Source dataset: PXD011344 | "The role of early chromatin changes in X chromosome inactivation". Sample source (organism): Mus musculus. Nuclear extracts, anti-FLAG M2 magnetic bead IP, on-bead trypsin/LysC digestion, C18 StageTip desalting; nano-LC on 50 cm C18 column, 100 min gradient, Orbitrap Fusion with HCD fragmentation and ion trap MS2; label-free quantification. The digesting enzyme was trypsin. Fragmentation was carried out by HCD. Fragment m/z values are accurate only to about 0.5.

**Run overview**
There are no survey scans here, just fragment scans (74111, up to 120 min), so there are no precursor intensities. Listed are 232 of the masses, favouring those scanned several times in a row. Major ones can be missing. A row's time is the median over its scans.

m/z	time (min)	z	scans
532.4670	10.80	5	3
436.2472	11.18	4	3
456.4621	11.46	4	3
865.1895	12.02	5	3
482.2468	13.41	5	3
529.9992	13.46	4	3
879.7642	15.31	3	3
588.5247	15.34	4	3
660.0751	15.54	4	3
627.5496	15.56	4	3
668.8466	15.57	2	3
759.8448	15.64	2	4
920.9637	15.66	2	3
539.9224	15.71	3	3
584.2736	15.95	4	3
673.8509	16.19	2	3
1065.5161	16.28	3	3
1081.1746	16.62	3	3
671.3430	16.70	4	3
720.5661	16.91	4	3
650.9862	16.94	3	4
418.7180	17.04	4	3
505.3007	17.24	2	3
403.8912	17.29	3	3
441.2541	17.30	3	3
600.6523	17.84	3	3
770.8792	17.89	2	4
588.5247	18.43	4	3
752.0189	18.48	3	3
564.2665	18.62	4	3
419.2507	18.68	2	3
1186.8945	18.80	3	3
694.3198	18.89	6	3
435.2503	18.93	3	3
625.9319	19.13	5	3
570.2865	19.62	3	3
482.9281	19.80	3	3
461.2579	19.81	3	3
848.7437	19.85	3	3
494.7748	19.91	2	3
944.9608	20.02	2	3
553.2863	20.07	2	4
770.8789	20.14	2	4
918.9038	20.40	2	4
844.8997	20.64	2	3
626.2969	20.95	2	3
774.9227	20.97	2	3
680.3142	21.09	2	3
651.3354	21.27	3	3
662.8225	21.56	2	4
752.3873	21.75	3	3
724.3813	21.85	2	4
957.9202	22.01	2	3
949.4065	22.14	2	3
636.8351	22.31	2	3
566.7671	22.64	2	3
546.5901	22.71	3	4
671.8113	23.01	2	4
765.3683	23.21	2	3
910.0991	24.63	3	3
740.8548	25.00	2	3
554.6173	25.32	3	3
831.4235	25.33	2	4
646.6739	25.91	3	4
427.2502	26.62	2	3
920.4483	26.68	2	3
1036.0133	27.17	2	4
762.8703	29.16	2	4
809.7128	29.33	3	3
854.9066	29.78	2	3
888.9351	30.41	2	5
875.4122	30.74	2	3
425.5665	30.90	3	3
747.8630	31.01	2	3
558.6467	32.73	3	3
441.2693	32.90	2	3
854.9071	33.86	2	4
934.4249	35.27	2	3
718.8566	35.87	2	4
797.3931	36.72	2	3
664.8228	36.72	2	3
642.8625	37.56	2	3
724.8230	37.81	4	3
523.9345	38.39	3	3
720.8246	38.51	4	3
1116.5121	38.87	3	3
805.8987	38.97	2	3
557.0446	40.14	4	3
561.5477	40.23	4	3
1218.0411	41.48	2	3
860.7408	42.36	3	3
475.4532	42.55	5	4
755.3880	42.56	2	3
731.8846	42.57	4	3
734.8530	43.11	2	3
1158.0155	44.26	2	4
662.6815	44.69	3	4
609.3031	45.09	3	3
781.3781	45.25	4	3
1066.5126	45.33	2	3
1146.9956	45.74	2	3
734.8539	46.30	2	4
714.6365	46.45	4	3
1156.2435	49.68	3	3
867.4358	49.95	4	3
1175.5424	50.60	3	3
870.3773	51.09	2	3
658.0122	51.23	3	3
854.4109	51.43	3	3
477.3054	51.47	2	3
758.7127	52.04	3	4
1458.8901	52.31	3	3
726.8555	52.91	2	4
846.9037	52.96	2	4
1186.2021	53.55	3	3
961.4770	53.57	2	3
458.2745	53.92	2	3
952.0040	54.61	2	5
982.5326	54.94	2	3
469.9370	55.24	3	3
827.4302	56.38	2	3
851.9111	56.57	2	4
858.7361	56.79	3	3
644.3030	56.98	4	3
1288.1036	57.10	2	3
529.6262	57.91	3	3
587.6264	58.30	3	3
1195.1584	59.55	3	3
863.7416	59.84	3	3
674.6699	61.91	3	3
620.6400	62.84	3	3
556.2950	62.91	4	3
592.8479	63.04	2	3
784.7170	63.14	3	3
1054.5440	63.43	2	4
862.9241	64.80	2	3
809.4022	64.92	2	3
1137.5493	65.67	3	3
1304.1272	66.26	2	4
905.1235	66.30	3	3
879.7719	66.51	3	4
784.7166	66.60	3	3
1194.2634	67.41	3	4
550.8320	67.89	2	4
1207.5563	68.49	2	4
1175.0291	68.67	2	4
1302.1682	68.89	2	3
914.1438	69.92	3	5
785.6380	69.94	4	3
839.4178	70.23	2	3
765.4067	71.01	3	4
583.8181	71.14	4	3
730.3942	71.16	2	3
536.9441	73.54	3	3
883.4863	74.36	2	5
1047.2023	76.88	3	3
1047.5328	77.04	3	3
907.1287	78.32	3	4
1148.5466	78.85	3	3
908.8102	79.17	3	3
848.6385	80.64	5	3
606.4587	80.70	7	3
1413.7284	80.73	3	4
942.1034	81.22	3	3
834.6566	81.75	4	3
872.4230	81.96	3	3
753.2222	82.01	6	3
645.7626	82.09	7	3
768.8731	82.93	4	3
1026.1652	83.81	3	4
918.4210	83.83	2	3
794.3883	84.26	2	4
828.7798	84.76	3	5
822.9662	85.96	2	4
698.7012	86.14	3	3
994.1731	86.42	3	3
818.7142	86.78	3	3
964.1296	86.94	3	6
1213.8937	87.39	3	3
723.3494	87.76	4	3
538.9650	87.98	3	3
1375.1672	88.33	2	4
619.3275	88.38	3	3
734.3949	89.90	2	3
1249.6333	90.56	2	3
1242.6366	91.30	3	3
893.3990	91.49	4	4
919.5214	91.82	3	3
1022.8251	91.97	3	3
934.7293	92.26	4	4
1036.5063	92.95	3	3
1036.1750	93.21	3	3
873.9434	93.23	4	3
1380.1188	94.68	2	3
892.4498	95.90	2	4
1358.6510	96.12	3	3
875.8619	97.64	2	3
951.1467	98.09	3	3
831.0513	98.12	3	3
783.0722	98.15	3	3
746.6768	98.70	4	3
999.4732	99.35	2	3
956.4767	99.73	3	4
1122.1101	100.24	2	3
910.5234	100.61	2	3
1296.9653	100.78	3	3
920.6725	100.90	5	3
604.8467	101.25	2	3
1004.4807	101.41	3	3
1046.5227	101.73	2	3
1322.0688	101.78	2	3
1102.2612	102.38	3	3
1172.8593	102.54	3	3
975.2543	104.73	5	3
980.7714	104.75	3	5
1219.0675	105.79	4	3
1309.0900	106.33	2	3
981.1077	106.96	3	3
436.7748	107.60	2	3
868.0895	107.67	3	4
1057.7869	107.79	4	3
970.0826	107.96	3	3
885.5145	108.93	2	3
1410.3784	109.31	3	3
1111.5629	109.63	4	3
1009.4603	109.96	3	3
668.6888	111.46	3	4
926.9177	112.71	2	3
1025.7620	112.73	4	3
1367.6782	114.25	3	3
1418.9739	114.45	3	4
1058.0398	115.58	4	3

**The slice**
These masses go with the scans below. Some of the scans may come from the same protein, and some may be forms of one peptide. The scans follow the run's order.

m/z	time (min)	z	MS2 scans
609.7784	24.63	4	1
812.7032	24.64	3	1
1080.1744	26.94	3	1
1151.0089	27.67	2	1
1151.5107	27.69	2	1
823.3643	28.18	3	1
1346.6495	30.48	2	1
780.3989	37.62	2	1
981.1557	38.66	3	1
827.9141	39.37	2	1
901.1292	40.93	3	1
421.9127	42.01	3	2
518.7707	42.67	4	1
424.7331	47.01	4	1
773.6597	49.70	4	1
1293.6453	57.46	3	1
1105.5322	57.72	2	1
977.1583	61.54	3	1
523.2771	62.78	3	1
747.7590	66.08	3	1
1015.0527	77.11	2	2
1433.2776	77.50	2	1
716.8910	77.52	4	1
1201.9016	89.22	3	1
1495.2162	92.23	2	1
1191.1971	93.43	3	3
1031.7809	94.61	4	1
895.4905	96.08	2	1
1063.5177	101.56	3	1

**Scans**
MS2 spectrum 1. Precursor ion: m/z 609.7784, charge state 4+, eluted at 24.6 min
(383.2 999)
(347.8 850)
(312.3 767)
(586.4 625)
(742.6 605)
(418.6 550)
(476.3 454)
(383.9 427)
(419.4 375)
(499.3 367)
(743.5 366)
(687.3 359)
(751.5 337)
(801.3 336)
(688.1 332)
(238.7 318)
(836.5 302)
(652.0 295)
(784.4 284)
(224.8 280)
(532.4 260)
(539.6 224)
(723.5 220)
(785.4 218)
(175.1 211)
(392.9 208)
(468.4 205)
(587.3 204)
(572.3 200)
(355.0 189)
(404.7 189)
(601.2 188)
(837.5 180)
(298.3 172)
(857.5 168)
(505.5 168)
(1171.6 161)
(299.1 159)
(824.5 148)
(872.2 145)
Interpretation: HSGGHFAAAVQAMDCETHSPQVR
Chance of being right: 0.99
Annotation: 175.1 y1, 238.7 b5(2+), 312.3 b6(2+), 347.8 b7(2+), 383.2 b8(2+), 418.6 b9(2+), 468.4 b10(2+), 476.3 b5, 499.3 y4, 532.4 b11(2+), 572.3 b17(3+), 586.4 y5, 587.3 y5 13C, 652.0 y11(2+), 687.3 y12(2+), 723.5 y6, 742.6 b15(2+), 751.5 y13(2+), 801.3 y14(2+), 824.5 y7, 836.5 y15(2+) or b9, 857.5 b17(2+), 872.2 y16(2+), 1171.6 y10

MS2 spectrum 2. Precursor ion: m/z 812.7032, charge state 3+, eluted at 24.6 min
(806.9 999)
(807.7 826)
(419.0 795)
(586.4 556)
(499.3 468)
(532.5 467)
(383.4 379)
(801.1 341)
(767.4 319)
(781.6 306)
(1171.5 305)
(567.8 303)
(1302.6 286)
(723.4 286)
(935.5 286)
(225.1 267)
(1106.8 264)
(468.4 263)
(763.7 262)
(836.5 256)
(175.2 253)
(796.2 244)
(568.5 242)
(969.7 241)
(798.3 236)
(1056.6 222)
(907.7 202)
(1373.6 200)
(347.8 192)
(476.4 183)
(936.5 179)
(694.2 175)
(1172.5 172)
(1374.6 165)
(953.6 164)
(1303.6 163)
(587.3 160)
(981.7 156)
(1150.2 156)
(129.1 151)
The same neutral mass as scan 1, at another charge and at about the same time. Recurring here: scan 1's b10(2+), b11(2+), y1, y4, y5, y6, y10 and y14(2+).
Interpretation: HSGGHFAAAVQAMDCETHSPQVR
Chance of being right: 0.99
Annotation: 175.2 y1, 225.1 b2, 347.8 b7(2+), 383.4 b8(2+), 419.0 b9(2+), 468.4 b10(2+), 499.3 y4, 532.5 b11(2+), 567.8 b12(2+), 586.4 y5, 587.3 y5 13C, 694.2 b7 or y19-H2O(3+), 723.4 y6, 767.4 y22(3+), 798.3 b16-NH3(2+) or b16-H2O(2+), 801.1 y14(2+), 836.5 b9 or y15(2+), 907.7 y17(2+), 935.5 b10, 953.6 y8, 969.7 b19(2+), 1056.6 y9, 1106.8 y21(2+), 1150.2 y22(2+), 1171.5 y10, 1172.5 y10 13C, 1302.6 y11, 1303.6 y11 13C, 1373.6 y12, 1374.6 y12 13C

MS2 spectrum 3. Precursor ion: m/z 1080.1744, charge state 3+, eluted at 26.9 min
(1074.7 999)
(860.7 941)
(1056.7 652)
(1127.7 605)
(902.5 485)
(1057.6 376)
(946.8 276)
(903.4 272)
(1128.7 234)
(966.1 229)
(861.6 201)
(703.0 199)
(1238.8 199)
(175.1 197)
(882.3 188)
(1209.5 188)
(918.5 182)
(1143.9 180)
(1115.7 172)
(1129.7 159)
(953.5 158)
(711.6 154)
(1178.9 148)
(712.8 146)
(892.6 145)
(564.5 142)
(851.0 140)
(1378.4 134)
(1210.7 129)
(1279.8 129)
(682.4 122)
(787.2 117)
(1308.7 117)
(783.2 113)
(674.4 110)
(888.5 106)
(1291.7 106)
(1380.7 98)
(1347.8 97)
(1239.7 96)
Interpretation: SIERPVPENGHMGPAQTEVKGAAGECAMSER
Chance of being right: 0.90
Annotation: 175.1 y1, 674.4 b12(2+), 682.4 b6, 703.0 b13(2+), 787.2 b15(2+), 851.0 b16(2+), 882.3 y8, 892.6 b17-H2O(2+), 946.8 y19(2+), 953.5 y9, 966.1 b18(2+), 1143.9 b22(2+), 1178.9 b23(2+), 1209.5 y12, 1210.7 y12 13C, 1308.7 y13, 1347.8 b12

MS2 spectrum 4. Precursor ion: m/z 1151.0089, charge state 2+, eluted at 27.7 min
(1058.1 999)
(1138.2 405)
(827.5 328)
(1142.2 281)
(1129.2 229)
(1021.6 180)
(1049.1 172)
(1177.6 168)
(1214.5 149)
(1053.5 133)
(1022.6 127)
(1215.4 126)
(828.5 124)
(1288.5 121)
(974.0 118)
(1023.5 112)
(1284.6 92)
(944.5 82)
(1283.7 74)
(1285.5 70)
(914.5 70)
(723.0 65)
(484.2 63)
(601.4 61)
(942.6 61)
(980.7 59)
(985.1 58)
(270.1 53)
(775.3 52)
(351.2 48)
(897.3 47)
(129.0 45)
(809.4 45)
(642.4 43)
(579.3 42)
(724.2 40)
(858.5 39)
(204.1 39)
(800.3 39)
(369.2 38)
Interpretation: SVPATVDDDDDDNDPENRIAK
Chance of being right: 0.90
Annotation: 129.0 y1-H2O, 601.4 y5, 642.4 a7, 809.4 y7-H2O, 827.5 y7, 828.5 y7 13C, 914.5 y16-H2O(2+), 942.6 y8, 974.0 y17(2+), 1049.1 y19-H2O(2+), 1058.1 y19(2+), 1142.2 parent-H2O(2+)

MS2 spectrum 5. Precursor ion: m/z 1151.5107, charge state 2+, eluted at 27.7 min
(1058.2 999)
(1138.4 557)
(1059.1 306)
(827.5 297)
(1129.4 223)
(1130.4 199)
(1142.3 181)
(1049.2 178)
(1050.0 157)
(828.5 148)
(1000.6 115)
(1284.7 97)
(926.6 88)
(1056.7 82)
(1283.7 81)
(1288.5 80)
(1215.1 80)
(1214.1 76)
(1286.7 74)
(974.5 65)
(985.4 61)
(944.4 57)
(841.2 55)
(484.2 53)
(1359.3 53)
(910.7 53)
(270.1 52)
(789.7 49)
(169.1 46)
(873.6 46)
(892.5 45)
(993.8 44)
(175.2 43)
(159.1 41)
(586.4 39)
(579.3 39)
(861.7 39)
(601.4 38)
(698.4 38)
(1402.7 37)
Interpretation: SVPATVDDDDDDNDPENRIAK isolated at M+1
Chance of being right: 0.90
Annotation: 159.1 a2, 169.1 b2-H2O, 586.4 y10(2+), 601.4 y5, 827.5 y7, 828.5 y7 13C, 1000.6 y18-H2O(2+), 1049.2 y19-H2O(2+), 1056.7 y9, 1058.2 y19(2+), 1142.3 parent-H2O(2+), 1286.7 y11

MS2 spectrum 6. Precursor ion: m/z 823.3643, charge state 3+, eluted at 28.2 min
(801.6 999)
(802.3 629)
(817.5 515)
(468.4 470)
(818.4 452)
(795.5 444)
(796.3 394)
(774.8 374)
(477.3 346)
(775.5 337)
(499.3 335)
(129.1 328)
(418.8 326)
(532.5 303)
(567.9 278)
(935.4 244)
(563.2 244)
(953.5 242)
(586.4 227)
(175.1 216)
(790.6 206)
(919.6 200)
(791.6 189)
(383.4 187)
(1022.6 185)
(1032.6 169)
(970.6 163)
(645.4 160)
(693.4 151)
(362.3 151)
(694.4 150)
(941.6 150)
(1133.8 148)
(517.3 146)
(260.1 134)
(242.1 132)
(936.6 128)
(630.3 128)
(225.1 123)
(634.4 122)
Against scan 2, the neutral mass is about 31.98 Da heavier. Shared peaks include that scan's b10, b10(2+), b11(2+), b12(2+), y1, y4, y5 and y8.
Interpretation: HSGGHFAAAVQAMDC[Dioxidation]ETHSPQVR
Chance of being right: 0.60
Not ruled out: HSGGHFAAAVQAM[Dioxidation]DCETHSPQVR - 0.30
These differ only in where the modification sits.
Annotation, assuming the first: 175.1 y1, 225.1 b2, 362.3 y6(2+), 383.4 b8(2+), 418.8 b9(2+), 468.4 b10(2+), 477.3 y8(2+), 499.3 y4, 532.5 b11(2+), 567.9 b12(2+), 586.4 y5, 935.4 b10, 936.6 b10 13C, 953.5 y8

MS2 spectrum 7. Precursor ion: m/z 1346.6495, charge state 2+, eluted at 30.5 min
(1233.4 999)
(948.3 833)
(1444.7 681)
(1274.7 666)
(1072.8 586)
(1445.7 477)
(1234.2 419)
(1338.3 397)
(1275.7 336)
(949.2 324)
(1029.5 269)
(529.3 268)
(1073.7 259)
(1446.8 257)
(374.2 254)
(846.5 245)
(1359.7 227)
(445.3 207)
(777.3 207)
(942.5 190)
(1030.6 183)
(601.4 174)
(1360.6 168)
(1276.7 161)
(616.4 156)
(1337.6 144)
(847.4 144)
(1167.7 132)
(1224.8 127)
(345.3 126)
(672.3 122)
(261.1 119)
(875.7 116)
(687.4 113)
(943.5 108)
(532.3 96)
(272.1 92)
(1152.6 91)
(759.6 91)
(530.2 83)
Interpretation: KVPYLASSPSTSDGGTDSPGTASPSPTK
Chance of being right: 0.99
Annotation: 345.3 y3, 529.3 y5, 530.2 y5 13C, 601.4 b5, 616.4 y6, 672.3 b6, 687.4 y7, 759.6 b7, 846.5 b8, 847.4 b8 13C, 875.7 y19(2+), 942.5 y10, 943.5 b9, 1029.5 y11, 1030.6 b10, 1233.4 y26(2+), 1337.6 parent-H2O(2+), 1359.7 y15, 1360.6 y15 13C

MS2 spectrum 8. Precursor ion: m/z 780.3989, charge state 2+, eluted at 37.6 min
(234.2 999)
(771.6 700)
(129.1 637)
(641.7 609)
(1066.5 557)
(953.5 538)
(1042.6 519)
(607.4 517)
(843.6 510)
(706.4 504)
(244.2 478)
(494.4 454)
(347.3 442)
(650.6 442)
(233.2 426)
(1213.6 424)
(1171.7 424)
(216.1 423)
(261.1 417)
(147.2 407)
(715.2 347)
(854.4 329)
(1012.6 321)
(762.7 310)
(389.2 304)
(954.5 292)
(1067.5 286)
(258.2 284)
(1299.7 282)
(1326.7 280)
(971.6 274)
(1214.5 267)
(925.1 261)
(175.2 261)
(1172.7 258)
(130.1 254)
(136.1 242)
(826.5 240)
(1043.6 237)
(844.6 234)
Interpretation: MEQEAQHVLFLSK
Chance of being right: 0.99
Annotation: 129.1 y1-H2O, 147.2 y1, 233.2 a2, 234.2 y2, 261.1 b2, 347.3 y3, 389.2 b3, 494.4 y4, 607.4 y5, 650.6 y11(2+), 706.4 y6, 715.2 y12(2+), 771.6 parent-H2O(2+), 826.5 y7-NH3 or a7, 843.6 y7, 844.6 y7 13C, 854.4 b7, 953.5 b8, 954.5 b8 13C, 971.6 y8, 1042.6 y9, 1043.6 y9 13C, 1066.5 b9, 1067.5 b9 13C, 1171.7 y10, 1172.7 y10 13C, 1213.6 b10, 1214.5 b10 13C, 1299.7 y11, 1326.7 b11

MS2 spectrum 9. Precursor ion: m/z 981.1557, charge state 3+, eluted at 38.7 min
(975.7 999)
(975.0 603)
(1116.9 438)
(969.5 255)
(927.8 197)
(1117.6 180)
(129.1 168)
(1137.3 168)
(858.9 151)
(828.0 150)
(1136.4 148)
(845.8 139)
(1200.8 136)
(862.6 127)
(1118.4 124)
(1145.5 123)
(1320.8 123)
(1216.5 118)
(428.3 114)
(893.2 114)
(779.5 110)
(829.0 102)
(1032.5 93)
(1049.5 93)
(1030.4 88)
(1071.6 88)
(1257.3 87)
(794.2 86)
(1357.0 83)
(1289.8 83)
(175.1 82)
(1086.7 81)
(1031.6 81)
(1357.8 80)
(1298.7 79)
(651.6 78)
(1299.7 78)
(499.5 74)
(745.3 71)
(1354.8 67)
Interpretation: QVEALKMENSNLRQELEDNSNHLTK isolated at M+1
Chance of being right: 0.85
Annotation: 129.1 y1-H2O, 428.3 b4, 651.6 b6-H2O, 975.0 parent-H2O(3+), 1136.4 y19(2+), 1200.8 y20(2+), 1216.5 a11, 1257.3 y21(2+), 1357.0 y23(2+)

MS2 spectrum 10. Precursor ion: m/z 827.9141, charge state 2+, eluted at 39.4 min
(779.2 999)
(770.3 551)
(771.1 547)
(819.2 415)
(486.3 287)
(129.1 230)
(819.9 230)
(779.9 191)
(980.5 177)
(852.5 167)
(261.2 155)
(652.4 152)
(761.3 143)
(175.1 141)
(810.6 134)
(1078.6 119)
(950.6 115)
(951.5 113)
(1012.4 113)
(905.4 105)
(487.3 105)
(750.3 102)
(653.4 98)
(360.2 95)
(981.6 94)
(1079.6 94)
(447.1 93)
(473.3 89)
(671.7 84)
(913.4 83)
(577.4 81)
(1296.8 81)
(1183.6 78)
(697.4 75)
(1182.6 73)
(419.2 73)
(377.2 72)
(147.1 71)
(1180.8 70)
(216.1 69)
Interpretation: QSTFIKEAPS[Phospho]PTLR
Chance of being right: 0.95
Annotation: 175.1 y1, 216.1 b2, 447.1 b4-NH3, 486.3 y4, 487.3 y4 13C, 577.4 b5, 652.4 y6-H3PO4, 671.7 y12-H3PO4(2+), 750.3 y6, 779.2 parent-H3PO4(2+), 819.2 parent-H2O(2+), 819.9 parent-NH3(2+), 852.5 y8-H3PO4, 905.4 b8, 950.6 y8, 980.5 y9-H3PO4, 981.6 y9-H3PO4 13C, 1078.6 y9, 1079.6 y9 13C

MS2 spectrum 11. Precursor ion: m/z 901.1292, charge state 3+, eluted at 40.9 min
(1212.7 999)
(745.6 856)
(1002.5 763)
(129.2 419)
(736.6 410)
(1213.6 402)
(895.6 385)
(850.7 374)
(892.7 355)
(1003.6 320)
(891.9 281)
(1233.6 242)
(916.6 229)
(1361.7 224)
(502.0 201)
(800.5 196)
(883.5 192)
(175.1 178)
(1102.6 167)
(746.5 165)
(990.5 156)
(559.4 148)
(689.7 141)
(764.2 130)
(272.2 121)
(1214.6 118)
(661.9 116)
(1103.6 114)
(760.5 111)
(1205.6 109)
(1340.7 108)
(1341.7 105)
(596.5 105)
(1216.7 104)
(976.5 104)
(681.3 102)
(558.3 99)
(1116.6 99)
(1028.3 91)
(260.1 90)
Interpretation: IRSNSEISSQMKQPLPTNMPSISR
Chance of being right: 0.90
Annotation: 175.1 y1, 502.0 y9(2+), 558.3 b5, 559.4 y5, 661.9 y12-H2O(2+), 681.3 b12(2+), 736.6 b13-H2O(2+), 745.6 b13(2+), 800.5 y14(2+) or b7, 850.7 b15(2+), 1002.5 y9, 1003.6 y9 13C, 1102.6 b10, 1103.6 b10 13C, 1205.6 a11, 1212.7 y11, 1213.6 y11 13C, 1216.7 y22(2+), 1233.6 b11, 1340.7 y12, 1341.7 y12 13C, 1361.7 b12

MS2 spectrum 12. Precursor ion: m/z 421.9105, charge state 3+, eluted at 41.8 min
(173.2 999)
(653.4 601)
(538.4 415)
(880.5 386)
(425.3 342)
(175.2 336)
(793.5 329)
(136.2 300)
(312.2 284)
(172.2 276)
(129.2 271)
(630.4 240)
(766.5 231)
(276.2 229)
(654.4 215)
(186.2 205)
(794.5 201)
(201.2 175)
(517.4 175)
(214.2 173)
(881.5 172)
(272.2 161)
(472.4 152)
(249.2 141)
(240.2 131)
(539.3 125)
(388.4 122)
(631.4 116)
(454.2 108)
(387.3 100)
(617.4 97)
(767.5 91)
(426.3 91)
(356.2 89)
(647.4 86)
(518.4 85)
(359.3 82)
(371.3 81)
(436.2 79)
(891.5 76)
Interpretation: LGNVNIDIIHR
Chance of being right: 0.90
Annotation: 175.2 y1, 312.2 y2, 425.3 y3, 426.3 y3 13C, 538.4 y4, 539.3 y4 13C, 653.4 y5, 654.4 y5 13C, 766.5 y6, 767.5 y6 13C, 880.5 y7, 881.5 y7 13C

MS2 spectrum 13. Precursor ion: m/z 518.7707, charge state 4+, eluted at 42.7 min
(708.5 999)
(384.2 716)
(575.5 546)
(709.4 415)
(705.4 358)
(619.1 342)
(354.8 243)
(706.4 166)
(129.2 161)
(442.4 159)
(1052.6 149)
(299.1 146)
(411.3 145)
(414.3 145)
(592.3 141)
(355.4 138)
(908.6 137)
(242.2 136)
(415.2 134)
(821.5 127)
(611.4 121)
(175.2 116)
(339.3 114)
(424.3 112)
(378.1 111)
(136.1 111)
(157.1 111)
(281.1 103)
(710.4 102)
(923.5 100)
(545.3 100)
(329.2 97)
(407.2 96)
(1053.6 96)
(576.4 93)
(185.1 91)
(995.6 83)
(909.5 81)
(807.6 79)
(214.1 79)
Interpretation: YKDANIMSPGSSLPSLHVR
Chance of being right: 0.99
Annotation: 136.1 immonium Y, 157.1 y1-H2O, 175.2 y1, 354.8 y6(2+), 384.2 y11(3+), 407.2 b3, 411.3 y3 or y7(2+), 575.5 y11(2+), 592.3 b5, 611.4 y5, 619.1 y12(2+), 705.4 b6, 706.4 b6 13C, 708.5 y6, 709.4 y6 13C, 821.5 y7, 908.6 y8, 909.5 y8 13C, 923.5 b8, 995.6 y9, 1052.6 y10, 1053.6 y10 13C

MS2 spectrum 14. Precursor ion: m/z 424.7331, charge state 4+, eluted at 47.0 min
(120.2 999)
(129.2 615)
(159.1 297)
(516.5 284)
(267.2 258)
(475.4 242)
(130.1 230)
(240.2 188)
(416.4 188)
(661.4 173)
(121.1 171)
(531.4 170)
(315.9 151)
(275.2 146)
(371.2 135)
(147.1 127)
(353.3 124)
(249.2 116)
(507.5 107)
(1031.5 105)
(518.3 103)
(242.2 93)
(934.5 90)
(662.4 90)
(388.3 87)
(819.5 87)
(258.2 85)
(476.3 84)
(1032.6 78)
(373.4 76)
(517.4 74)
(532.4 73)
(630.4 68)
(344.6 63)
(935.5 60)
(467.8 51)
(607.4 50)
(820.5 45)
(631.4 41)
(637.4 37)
Interpretation: FFEKLPDGTWSLKK
Chance of being right: 0.99
Annotation: 120.2 immonium F, 129.2 y1-H2O, 147.1 y1, 159.1 immonium W, 258.2 y2-NH3, 267.2 a2, 275.2 y2, 344.6 y9(3+), 371.2 y3-NH3, 388.3 y3, 475.4 y4, 476.3 y4 13C, 507.5 y9-H2O(2+), 516.5 y9(2+), 518.3 b9(2+), 661.4 y5, 662.4 y5 13C, 819.5 y7, 820.5 y7 13C, 934.5 y8 or b8, 1031.5 y9, 1032.6 y9 13C

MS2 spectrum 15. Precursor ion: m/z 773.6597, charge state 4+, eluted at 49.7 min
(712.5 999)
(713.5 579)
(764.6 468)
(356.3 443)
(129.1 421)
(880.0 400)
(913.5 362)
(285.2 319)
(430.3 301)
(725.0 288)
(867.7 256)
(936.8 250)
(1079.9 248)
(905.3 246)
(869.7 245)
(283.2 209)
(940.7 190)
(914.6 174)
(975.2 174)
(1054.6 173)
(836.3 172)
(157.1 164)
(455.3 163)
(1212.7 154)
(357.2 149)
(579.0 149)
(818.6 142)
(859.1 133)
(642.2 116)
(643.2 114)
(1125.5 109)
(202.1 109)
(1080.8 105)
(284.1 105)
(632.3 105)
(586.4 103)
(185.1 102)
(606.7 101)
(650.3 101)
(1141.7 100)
Interpretation: GVQAVMGYKPGHGLVTAAAASAENVPGKPWK
Chance of being right: 0.99
Annotation: 129.1 a2 or y1-H2O, 157.1 b2, 285.2 b3, 356.3 b4, 357.2 b4 13C, 430.3 y3, 455.3 b5, 586.4 b6, 642.2 b13(2+) or y12(2+), 712.5 y6, 713.5 y6 13C, 836.3 y25(3+), 869.7 b18(2+), 880.0 y26(3+), 905.3 b19(2+), 936.8 y28(3+), 940.7 b20(2+), 975.2 b21-H2O(2+), 1054.6 y9, 1079.9 y22(2+), 1125.5 y10, 1212.7 y11

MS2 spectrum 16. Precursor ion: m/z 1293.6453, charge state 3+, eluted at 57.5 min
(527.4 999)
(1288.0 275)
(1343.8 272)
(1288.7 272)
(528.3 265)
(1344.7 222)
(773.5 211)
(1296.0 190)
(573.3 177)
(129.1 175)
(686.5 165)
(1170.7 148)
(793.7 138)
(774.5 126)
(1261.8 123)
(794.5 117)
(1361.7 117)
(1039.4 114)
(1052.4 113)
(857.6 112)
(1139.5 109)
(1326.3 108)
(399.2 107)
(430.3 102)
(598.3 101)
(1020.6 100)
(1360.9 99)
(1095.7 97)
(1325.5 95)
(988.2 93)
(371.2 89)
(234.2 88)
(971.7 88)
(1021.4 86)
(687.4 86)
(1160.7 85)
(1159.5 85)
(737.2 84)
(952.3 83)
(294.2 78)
Interpretation: IKESDISPTGMASQSASSGAASGAESKPLIYQMAPPVSK
Chance of being right: 0.90
Annotation: 129.1 y1-H2O, 234.2 y2, 371.2 b3, 430.3 y4, 527.4 y5, 528.3 y5 13C, 573.3 b5, 598.3 y6, 686.5 b6, 687.4 b6 13C, 773.5 b7, 774.5 b7 13C, 857.6 y8, 952.3 y18(2+), 1020.6 y9, 1159.5 b11, 1288.0 parent-H2O(3+), 1325.5 y27(2+), 1343.8 y12, 1344.7 y12 13C, 1360.9 y28(2+)

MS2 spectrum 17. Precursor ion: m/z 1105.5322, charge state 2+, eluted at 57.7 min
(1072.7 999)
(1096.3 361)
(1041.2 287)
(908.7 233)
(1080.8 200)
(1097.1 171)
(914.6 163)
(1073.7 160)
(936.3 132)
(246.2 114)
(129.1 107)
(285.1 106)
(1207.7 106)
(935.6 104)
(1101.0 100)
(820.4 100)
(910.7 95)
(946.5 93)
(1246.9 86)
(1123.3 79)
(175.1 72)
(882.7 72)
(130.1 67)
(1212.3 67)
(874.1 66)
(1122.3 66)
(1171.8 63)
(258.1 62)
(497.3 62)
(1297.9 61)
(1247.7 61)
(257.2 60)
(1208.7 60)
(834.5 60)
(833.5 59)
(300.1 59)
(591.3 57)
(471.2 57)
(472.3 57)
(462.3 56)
Interpretation: ESTEAGALDKSVLGEMETDVK isolated at M+1
Chance of being right: 0.90
Annotation: 129.1 y1-H2O, 246.2 y2, 300.1 b3-H2O, 462.3 y4, 591.3 y5, 833.5 y7-H2O, 834.5 y7-NH3, 908.7 y8, 946.5 y18(2+), 1072.7 b11-NH3, 1073.7 b11-NH3 13C, 1096.3 parent-H2O(2+), 1207.7 y11, 1208.7 y11 13C

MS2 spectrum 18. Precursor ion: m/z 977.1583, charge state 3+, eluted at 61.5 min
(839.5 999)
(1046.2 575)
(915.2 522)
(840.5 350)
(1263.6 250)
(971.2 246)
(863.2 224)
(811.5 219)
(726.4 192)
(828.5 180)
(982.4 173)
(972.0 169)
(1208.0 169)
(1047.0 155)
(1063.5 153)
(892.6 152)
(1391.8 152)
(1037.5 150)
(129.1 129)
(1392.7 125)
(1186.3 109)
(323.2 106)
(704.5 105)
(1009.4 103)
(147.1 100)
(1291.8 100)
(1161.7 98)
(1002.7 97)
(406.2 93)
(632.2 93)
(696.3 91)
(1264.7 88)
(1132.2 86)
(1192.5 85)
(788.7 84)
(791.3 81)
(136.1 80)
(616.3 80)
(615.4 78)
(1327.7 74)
Interpretation: RGNVWLIPPQTYLQAEAEEGRNMEK
Chance of being right: 0.90
Annotation: 129.1 a1 or y1-H2O, 136.1 immonium Y, 147.1 y1, 632.2 y11(2+) or b11(2+), 696.3 y12(2+), 704.5 b12-H2O(2+), 726.4 b6, 811.5 a7, 839.5 b7, 840.5 b7 13C, 971.2 parent-H2O(3+), 1037.5 y18-NH3(2+) or y18-H2O(2+), 1046.2 y18(2+), 1063.5 y9, 1161.7 b10, 1192.5 y10, 1263.6 y11, 1264.7 y11 13C, 1327.7 b23(2+)

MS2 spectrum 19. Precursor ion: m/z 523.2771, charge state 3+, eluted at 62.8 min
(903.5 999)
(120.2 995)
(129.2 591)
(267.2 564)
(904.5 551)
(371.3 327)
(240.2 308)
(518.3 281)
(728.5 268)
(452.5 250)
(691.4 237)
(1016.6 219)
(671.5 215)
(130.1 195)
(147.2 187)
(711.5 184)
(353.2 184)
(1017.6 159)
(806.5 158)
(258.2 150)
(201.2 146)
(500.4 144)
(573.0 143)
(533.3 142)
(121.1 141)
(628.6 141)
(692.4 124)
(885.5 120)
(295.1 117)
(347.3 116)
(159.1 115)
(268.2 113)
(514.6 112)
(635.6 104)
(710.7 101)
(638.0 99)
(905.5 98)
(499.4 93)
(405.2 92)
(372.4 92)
Against scan 14, the neutral mass is about 128.09 Da lighter. Recurring here: scan 14's b9(2+) and y1. Shifted by that mass, divided by the ion's charge: that scan's y4 to 347.3 (y3 here), y5 to 533.3 (y4 here), y7 to 691.4 (y6 here), y9 to 903.5 (y8 here), y9(2+) to 452.5 (y8(2+) here).
Interpretation: FFEKLPDGTWSLK
Chance of being right: 0.99
Annotation: 120.2 immonium F, 129.2 y1-H2O, 147.2 y1, 159.1 immonium W, 267.2 a2, 295.1 b2, 347.3 y3, 452.5 y8(2+), 518.3 b9(2+), 533.3 y4, 573.0 y10(2+), 628.6 y11-H2O(2+), 691.4 y6, 692.4 y6 13C, 806.5 y7, 885.5 y8-H2O, 903.5 y8, 904.5 y8 13C, 1016.6 y9

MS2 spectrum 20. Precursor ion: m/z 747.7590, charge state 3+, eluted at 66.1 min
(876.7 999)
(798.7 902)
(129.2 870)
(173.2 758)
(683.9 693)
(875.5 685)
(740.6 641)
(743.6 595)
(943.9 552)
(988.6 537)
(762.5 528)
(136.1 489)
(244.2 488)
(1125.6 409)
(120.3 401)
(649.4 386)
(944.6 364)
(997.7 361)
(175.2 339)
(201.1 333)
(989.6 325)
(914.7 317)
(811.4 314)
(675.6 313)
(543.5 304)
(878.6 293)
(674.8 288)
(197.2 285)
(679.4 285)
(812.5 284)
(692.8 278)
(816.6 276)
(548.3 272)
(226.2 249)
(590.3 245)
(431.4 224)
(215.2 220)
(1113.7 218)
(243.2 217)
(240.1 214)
Interpretation: QLVRLEEEQKLILTPFER
Chance of being right: 0.99
Annotation: 120.3 immonium F, 175.2 y1, 226.2 y3(2+), 548.3 y4, 649.4 y5, 674.8 b11-H2O(2+), 683.9 b11(2+), 740.6 b12(2+), 762.5 y6, 816.6 y13(2+), 875.5 y7, 988.6 y8, 989.6 y8 13C, 997.7 b8, 1125.6 b9

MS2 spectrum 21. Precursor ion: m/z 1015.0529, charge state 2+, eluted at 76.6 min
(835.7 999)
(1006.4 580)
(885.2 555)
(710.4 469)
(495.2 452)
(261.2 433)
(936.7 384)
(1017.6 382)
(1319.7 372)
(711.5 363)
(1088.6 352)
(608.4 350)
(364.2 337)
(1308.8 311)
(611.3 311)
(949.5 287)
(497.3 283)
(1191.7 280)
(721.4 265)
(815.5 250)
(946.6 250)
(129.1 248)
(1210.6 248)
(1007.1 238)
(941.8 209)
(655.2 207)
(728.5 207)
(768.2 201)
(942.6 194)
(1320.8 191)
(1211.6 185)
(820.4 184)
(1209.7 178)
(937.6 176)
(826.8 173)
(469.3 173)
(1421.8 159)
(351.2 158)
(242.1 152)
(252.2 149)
Interpretation: FLVHNVKELEVLLMCNK
Chance of being right: 0.99
Annotation: 129.1 y1-H2O, 261.2 y2 or b2, 364.2 y3, 469.3 a4, 495.2 y4, 497.3 b4, 608.4 y5, 611.3 b5, 655.2 b11(2+), 710.4 b6, 721.4 y6, 768.2 b13(2+), 820.4 y7, 835.7 y14(2+), 885.2 y15(2+) or b15(2+), 941.8 y16(2+), 949.5 y8, 1006.4 parent-H2O(2+), 1191.7 y10, 1209.7 b10, 1308.8 b11, 1319.7 y11, 1320.8 y11 13C, 1421.8 b12

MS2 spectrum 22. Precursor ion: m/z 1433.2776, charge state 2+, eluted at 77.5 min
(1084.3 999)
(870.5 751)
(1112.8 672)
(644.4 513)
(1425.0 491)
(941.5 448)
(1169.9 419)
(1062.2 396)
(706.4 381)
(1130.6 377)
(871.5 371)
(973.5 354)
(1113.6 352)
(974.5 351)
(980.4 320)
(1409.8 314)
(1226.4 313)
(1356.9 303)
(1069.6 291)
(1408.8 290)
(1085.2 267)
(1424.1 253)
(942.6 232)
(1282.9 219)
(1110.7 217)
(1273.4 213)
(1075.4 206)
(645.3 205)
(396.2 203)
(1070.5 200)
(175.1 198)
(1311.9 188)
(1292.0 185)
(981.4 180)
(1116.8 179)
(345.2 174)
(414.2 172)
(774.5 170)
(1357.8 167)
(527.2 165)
Interpretation: AAGTLLNGPPQFSTTPEIKAPEPLSSLK isolated at M+1
Chance of being right: 0.85
Annotation: 396.2 b5-H2O, 414.2 b5, 527.2 b6, 644.4 y6, 645.3 y6 13C, 870.5 y8, 871.5 y8 13C, 941.5 y9, 942.6 y9 13C, 1069.6 y10, 1070.5 y10 13C, 1084.3 y20(2+), 1112.8 y21(2+), 1169.9 y22(2+), 1226.4 y23(2+), 1282.9 y24(2+), 1311.9 y12, 1408.8 y13, 1409.8 y13 13C

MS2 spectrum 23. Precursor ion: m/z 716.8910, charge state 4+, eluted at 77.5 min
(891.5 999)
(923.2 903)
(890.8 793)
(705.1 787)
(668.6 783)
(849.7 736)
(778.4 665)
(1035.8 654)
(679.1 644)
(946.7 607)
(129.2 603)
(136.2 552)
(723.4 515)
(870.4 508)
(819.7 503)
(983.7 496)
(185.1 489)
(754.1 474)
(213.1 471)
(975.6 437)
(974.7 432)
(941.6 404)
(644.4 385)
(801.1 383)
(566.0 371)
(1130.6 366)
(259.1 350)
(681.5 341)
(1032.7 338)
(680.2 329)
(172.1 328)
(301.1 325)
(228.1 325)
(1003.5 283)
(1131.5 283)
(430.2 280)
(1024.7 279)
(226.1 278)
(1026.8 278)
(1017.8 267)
Interpretation: AAGTLLNGPPQFSTTPEIKAPEPLSSLK
Chance of being right: 0.90
Annotation: 129.2 y1-H2O, 172.1 a3, 301.1 b4, 644.4 y6, 705.1 y13(2+), 723.4 y20(3+), 849.7 y16(2+), 870.4 y8, 923.2 y17(2+), 941.6 y9, 1003.5 b11-NH3, 1026.8 y19-H2O(2+), 1035.8 y19(2+)

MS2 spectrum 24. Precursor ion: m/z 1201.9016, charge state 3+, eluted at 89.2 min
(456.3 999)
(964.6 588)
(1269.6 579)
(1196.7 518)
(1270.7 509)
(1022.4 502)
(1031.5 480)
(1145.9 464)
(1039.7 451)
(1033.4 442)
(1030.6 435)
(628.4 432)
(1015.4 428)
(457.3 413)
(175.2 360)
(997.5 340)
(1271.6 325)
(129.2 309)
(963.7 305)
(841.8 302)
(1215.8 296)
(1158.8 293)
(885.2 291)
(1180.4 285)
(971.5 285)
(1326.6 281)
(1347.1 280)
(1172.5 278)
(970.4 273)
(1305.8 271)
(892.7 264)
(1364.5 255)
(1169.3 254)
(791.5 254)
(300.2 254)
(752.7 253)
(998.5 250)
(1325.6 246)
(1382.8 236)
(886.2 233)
Interpretation: SIASSVQSEPCSGMVSGIISPSDLPDSPGQTMPPSR isolated at M+2
Chance of being right: 0.90
Annotation: 175.2 y1, 456.3 y4, 457.3 y4 13C, 885.2 y17(2+), 970.4 y9, 1172.5 y11, 1215.8 b25(2+), 1269.6 y12, 1270.7 y12 13C, 1364.5 b14, 1382.8 y13

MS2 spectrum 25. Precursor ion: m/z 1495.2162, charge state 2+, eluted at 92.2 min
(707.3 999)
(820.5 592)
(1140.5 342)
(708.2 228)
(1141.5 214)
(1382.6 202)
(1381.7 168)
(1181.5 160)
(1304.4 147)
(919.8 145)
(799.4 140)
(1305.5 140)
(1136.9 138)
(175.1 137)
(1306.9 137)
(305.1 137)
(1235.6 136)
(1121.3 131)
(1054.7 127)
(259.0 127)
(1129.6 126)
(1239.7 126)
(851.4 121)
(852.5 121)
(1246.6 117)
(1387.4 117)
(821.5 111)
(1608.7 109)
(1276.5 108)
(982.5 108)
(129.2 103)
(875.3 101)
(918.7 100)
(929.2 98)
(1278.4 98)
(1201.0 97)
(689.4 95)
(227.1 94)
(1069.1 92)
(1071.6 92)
Interpretation: SDNFNTGNMTVLSPYLNTTVLPSSSSSR
Chance of being right: 0.90
Annotation: 175.1 y1 or a2, 689.4 y7-H2O, 707.3 y7, 708.2 y7 13C, 820.5 y8, 821.5 y8 13C, 1181.5 b11, 1235.6 y12, 1276.5 b12-H2O, 1381.7 b13, 1608.7 y15

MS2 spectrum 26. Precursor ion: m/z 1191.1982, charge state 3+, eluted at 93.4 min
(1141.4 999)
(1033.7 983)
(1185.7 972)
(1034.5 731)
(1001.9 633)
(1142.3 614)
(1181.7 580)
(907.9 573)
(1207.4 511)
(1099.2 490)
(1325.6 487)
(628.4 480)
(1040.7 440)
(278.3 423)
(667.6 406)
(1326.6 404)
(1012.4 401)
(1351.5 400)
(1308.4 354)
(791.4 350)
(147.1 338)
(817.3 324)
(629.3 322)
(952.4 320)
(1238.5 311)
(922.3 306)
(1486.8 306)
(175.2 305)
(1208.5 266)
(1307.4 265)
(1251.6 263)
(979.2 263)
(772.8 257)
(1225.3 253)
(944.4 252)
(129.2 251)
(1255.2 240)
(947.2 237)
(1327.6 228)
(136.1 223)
Interpretation: unassigned

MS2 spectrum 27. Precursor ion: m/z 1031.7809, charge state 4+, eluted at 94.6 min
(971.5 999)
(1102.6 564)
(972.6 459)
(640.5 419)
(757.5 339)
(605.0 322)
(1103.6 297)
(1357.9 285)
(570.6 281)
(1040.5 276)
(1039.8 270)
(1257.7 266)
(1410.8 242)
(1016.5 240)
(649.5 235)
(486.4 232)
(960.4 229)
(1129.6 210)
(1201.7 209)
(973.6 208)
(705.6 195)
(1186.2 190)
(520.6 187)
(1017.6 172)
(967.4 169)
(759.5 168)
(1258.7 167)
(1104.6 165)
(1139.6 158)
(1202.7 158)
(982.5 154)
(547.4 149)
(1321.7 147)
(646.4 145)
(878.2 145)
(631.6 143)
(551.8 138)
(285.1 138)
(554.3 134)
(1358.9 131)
Interpretation: RQPSISDQQVSALPYSDQIQQPLTNQVMPDIVMLQR
Chance of being right: 0.90
Annotation: 285.1 b2, 486.4 y8(2+), 547.4 y4, 551.8 y9(2+), 570.6 b10(2+), 605.0 b11-H2O(2+), 640.5 b12-H2O(2+), 646.4 y5, 649.5 b12(2+), 759.5 y6, 878.2 y15(2+), 971.5 y8, 972.6 y8 13C, 1040.5 b9, 1102.6 y9, 1103.6 y9 13C, 1139.6 b10, 1201.7 y10, 1202.7 y10 13C, 1357.9 y23(2+), 1410.8 b13

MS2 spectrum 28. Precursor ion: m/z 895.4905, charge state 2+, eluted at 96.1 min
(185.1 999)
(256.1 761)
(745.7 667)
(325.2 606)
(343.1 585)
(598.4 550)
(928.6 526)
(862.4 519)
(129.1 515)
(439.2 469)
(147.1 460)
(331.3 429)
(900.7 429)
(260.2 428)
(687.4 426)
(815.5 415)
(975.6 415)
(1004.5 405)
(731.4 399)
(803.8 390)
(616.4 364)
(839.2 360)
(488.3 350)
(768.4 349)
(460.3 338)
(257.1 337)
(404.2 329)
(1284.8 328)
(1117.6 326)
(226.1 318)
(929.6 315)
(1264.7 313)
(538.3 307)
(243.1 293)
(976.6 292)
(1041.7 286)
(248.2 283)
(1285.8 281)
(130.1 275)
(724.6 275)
Interpretation: [Acetyl]-AAASYDQLLKQVEALK
Chance of being right: 0.99
Annotation: 129.1 y1-H2O, 147.1 y1, 185.1 b2, 243.1 y2-NH3, 256.1 b3, 260.2 y2, 325.2 b4-H2O, 331.3 y3, 343.1 b4, 460.3 y4, 488.3 b5-H2O, 616.4 b11(2+), 687.4 y6, 724.6 y12(2+), 768.4 y13(2+), 803.8 y14(2+), 815.5 y7, 839.2 y15(2+), 862.4 b8, 928.6 y8, 929.6 y8 13C, 975.6 b9, 976.6 b9 13C, 1041.7 y9, 1284.8 y11, 1285.8 y11 13C

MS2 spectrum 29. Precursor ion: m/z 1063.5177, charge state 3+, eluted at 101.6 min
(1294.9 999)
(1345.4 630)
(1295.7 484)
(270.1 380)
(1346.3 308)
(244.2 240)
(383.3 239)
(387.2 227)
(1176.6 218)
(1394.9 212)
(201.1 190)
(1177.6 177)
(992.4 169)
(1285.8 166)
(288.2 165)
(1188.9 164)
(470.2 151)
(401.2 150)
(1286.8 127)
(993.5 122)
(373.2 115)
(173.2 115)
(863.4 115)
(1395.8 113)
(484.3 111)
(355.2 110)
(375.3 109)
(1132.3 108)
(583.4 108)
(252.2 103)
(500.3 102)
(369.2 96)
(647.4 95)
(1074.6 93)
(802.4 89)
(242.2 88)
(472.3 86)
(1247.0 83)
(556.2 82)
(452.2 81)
Interpretation: ISSIVTPDLDDNKAEEGDILAECINSAMPK
Chance of being right: 0.90
Annotation: 173.2 a2, 201.1 b2, 244.2 y2, 270.1 b3-H2O, 288.2 b3, 373.2 a4, 375.3 y3, 383.3 b4-H2O, 401.2 b4, 472.3 a5, 500.3 b5, 583.4 b6-H2O, 647.4 y6, 863.4 y8, 992.4 y9, 993.5 y9 13C, 1074.6 y20(2+), 1132.3 y21(2+), 1176.6 y11, 1177.6 y11 13C, 1188.9 y22(2+), 1294.9 y24(2+), 1345.4 y25(2+), 1394.9 y26(2+)

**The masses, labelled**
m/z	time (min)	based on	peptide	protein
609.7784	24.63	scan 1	HSGGHFAAAVQAMDCETHSPQVR	Dyrk1a
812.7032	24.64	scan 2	HSGGHFAAAVQAMDCETHSPQVR	Dyrk1a
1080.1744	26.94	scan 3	SIERPVPENGHMGPAQTEVKGAAGECAMSER	Kctd3
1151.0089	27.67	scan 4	SVPATVDDDDDDNDPENRIAK	Atrx
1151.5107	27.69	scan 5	SVPATVDDDDDDNDPENRIAK isolated at M+1	Atrx
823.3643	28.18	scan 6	HSGGHFAAAVQAMDC[Dioxidation]ETHSPQVR (site uncertain)	Dyrk1a
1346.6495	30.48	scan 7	KVPYLASSPSTSDGGTDSPGTASPSPTK	Kctd3
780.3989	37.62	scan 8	MEQEAQHVLFLSK	Ccdc137
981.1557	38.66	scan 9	QVEALKMENSNLRQELEDNSNHLTK isolated at M+1	Apc
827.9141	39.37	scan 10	QSTFIKEAPS[Phospho]PTLR	Apc
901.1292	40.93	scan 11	IRSNSEISSQMKQPLPTNMPSISR	Apc
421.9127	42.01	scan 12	LGNVNIDIIHR	-
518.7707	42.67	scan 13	YKDANIMSPGSSLPSLHVR	Apc
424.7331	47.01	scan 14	FFEKLPDGTWSLKK	Dyrk1a
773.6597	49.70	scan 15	GVQAVMGYKPGHGLVTAAAASAENVPGKPWK	Lsg1
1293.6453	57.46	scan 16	IKESDISPTGMASQSASSGAASGAESKPLIYQMAPPVSK	Apc
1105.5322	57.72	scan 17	ESTEAGALDKSVLGEMETDVK isolated at M+1	Cul7
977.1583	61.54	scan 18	RGNVWLIPPQTYLQAEAEEGRNMEK	Cul7
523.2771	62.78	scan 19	FFEKLPDGTWSLK	Dyrk1a
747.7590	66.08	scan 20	QLVRLEEEQKLILTPFER	Lsg1
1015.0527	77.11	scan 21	FLVHNVKELEVLLMCNK	Rpl32
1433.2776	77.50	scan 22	AAGTLLNGPPQFSTTPEIKAPEPLSSLK isolated at M+1	Cnot3
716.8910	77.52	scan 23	AAGTLLNGPPQFSTTPEIKAPEPLSSLK	Cnot3
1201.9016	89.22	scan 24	SIASSVQSEPCSGMVSGIISPSDLPDSPGQTMPPSR isolated at M+2	Apc
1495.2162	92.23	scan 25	SDNFNTGNMTVLSPYLNTTVLPSSSSSR	Apc
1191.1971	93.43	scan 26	unknown	-
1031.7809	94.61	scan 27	RQPSISDQQVSALPYSDQIQQPLTNQVMPDIVMLQR	Dyrk1a
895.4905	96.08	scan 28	[Acetyl]-AAASYDQLLKQVEALK	Apc
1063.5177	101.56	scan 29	ISSIVTPDLDDNKAEEGDILAECINSAMPK	Apc

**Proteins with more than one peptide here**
- Scans 1, 2, 6, 14, 19 and 27: 4 peptides of Dual specificity tyrosine-phosphorylation-regulated kinase 1A (Dyrk1a, Q61214). These scans cover residues 44-79, 394-407 and 537-559 of its 763 residues.
- Scans 3 and 7: 2 peptides of BTB/POZ domain-containing protein KCTD3 (Kctd3, Q8BFX3). These scans cover residues 680-710 and 769-796 of its 815 residues.
- Scans 9, 10, 11, 13, 16, 24, 25, 28 and 29: 9 peptides of Adenomatous polyposis coli protein (Apc, Q61315). These scans cover residues 2-36, 735-753, 809-836, 1399-1434, 1703-1732, 2203-2226, 2440-2453 and 2615-2653 of its 2845 residues.
- Scans 15 and 20: 2 peptides of Large subunit GTPase 1 homolog (Lsg1, Q3UM18). These scans cover residues 142-159 and 594-624 of its 644 residues.
- Scans 17 and 18: 2 peptides of Cullin-7 (Cul7, Q8VE73). These scans cover residues 93-113 and 1529-1553 of its 1689 residues.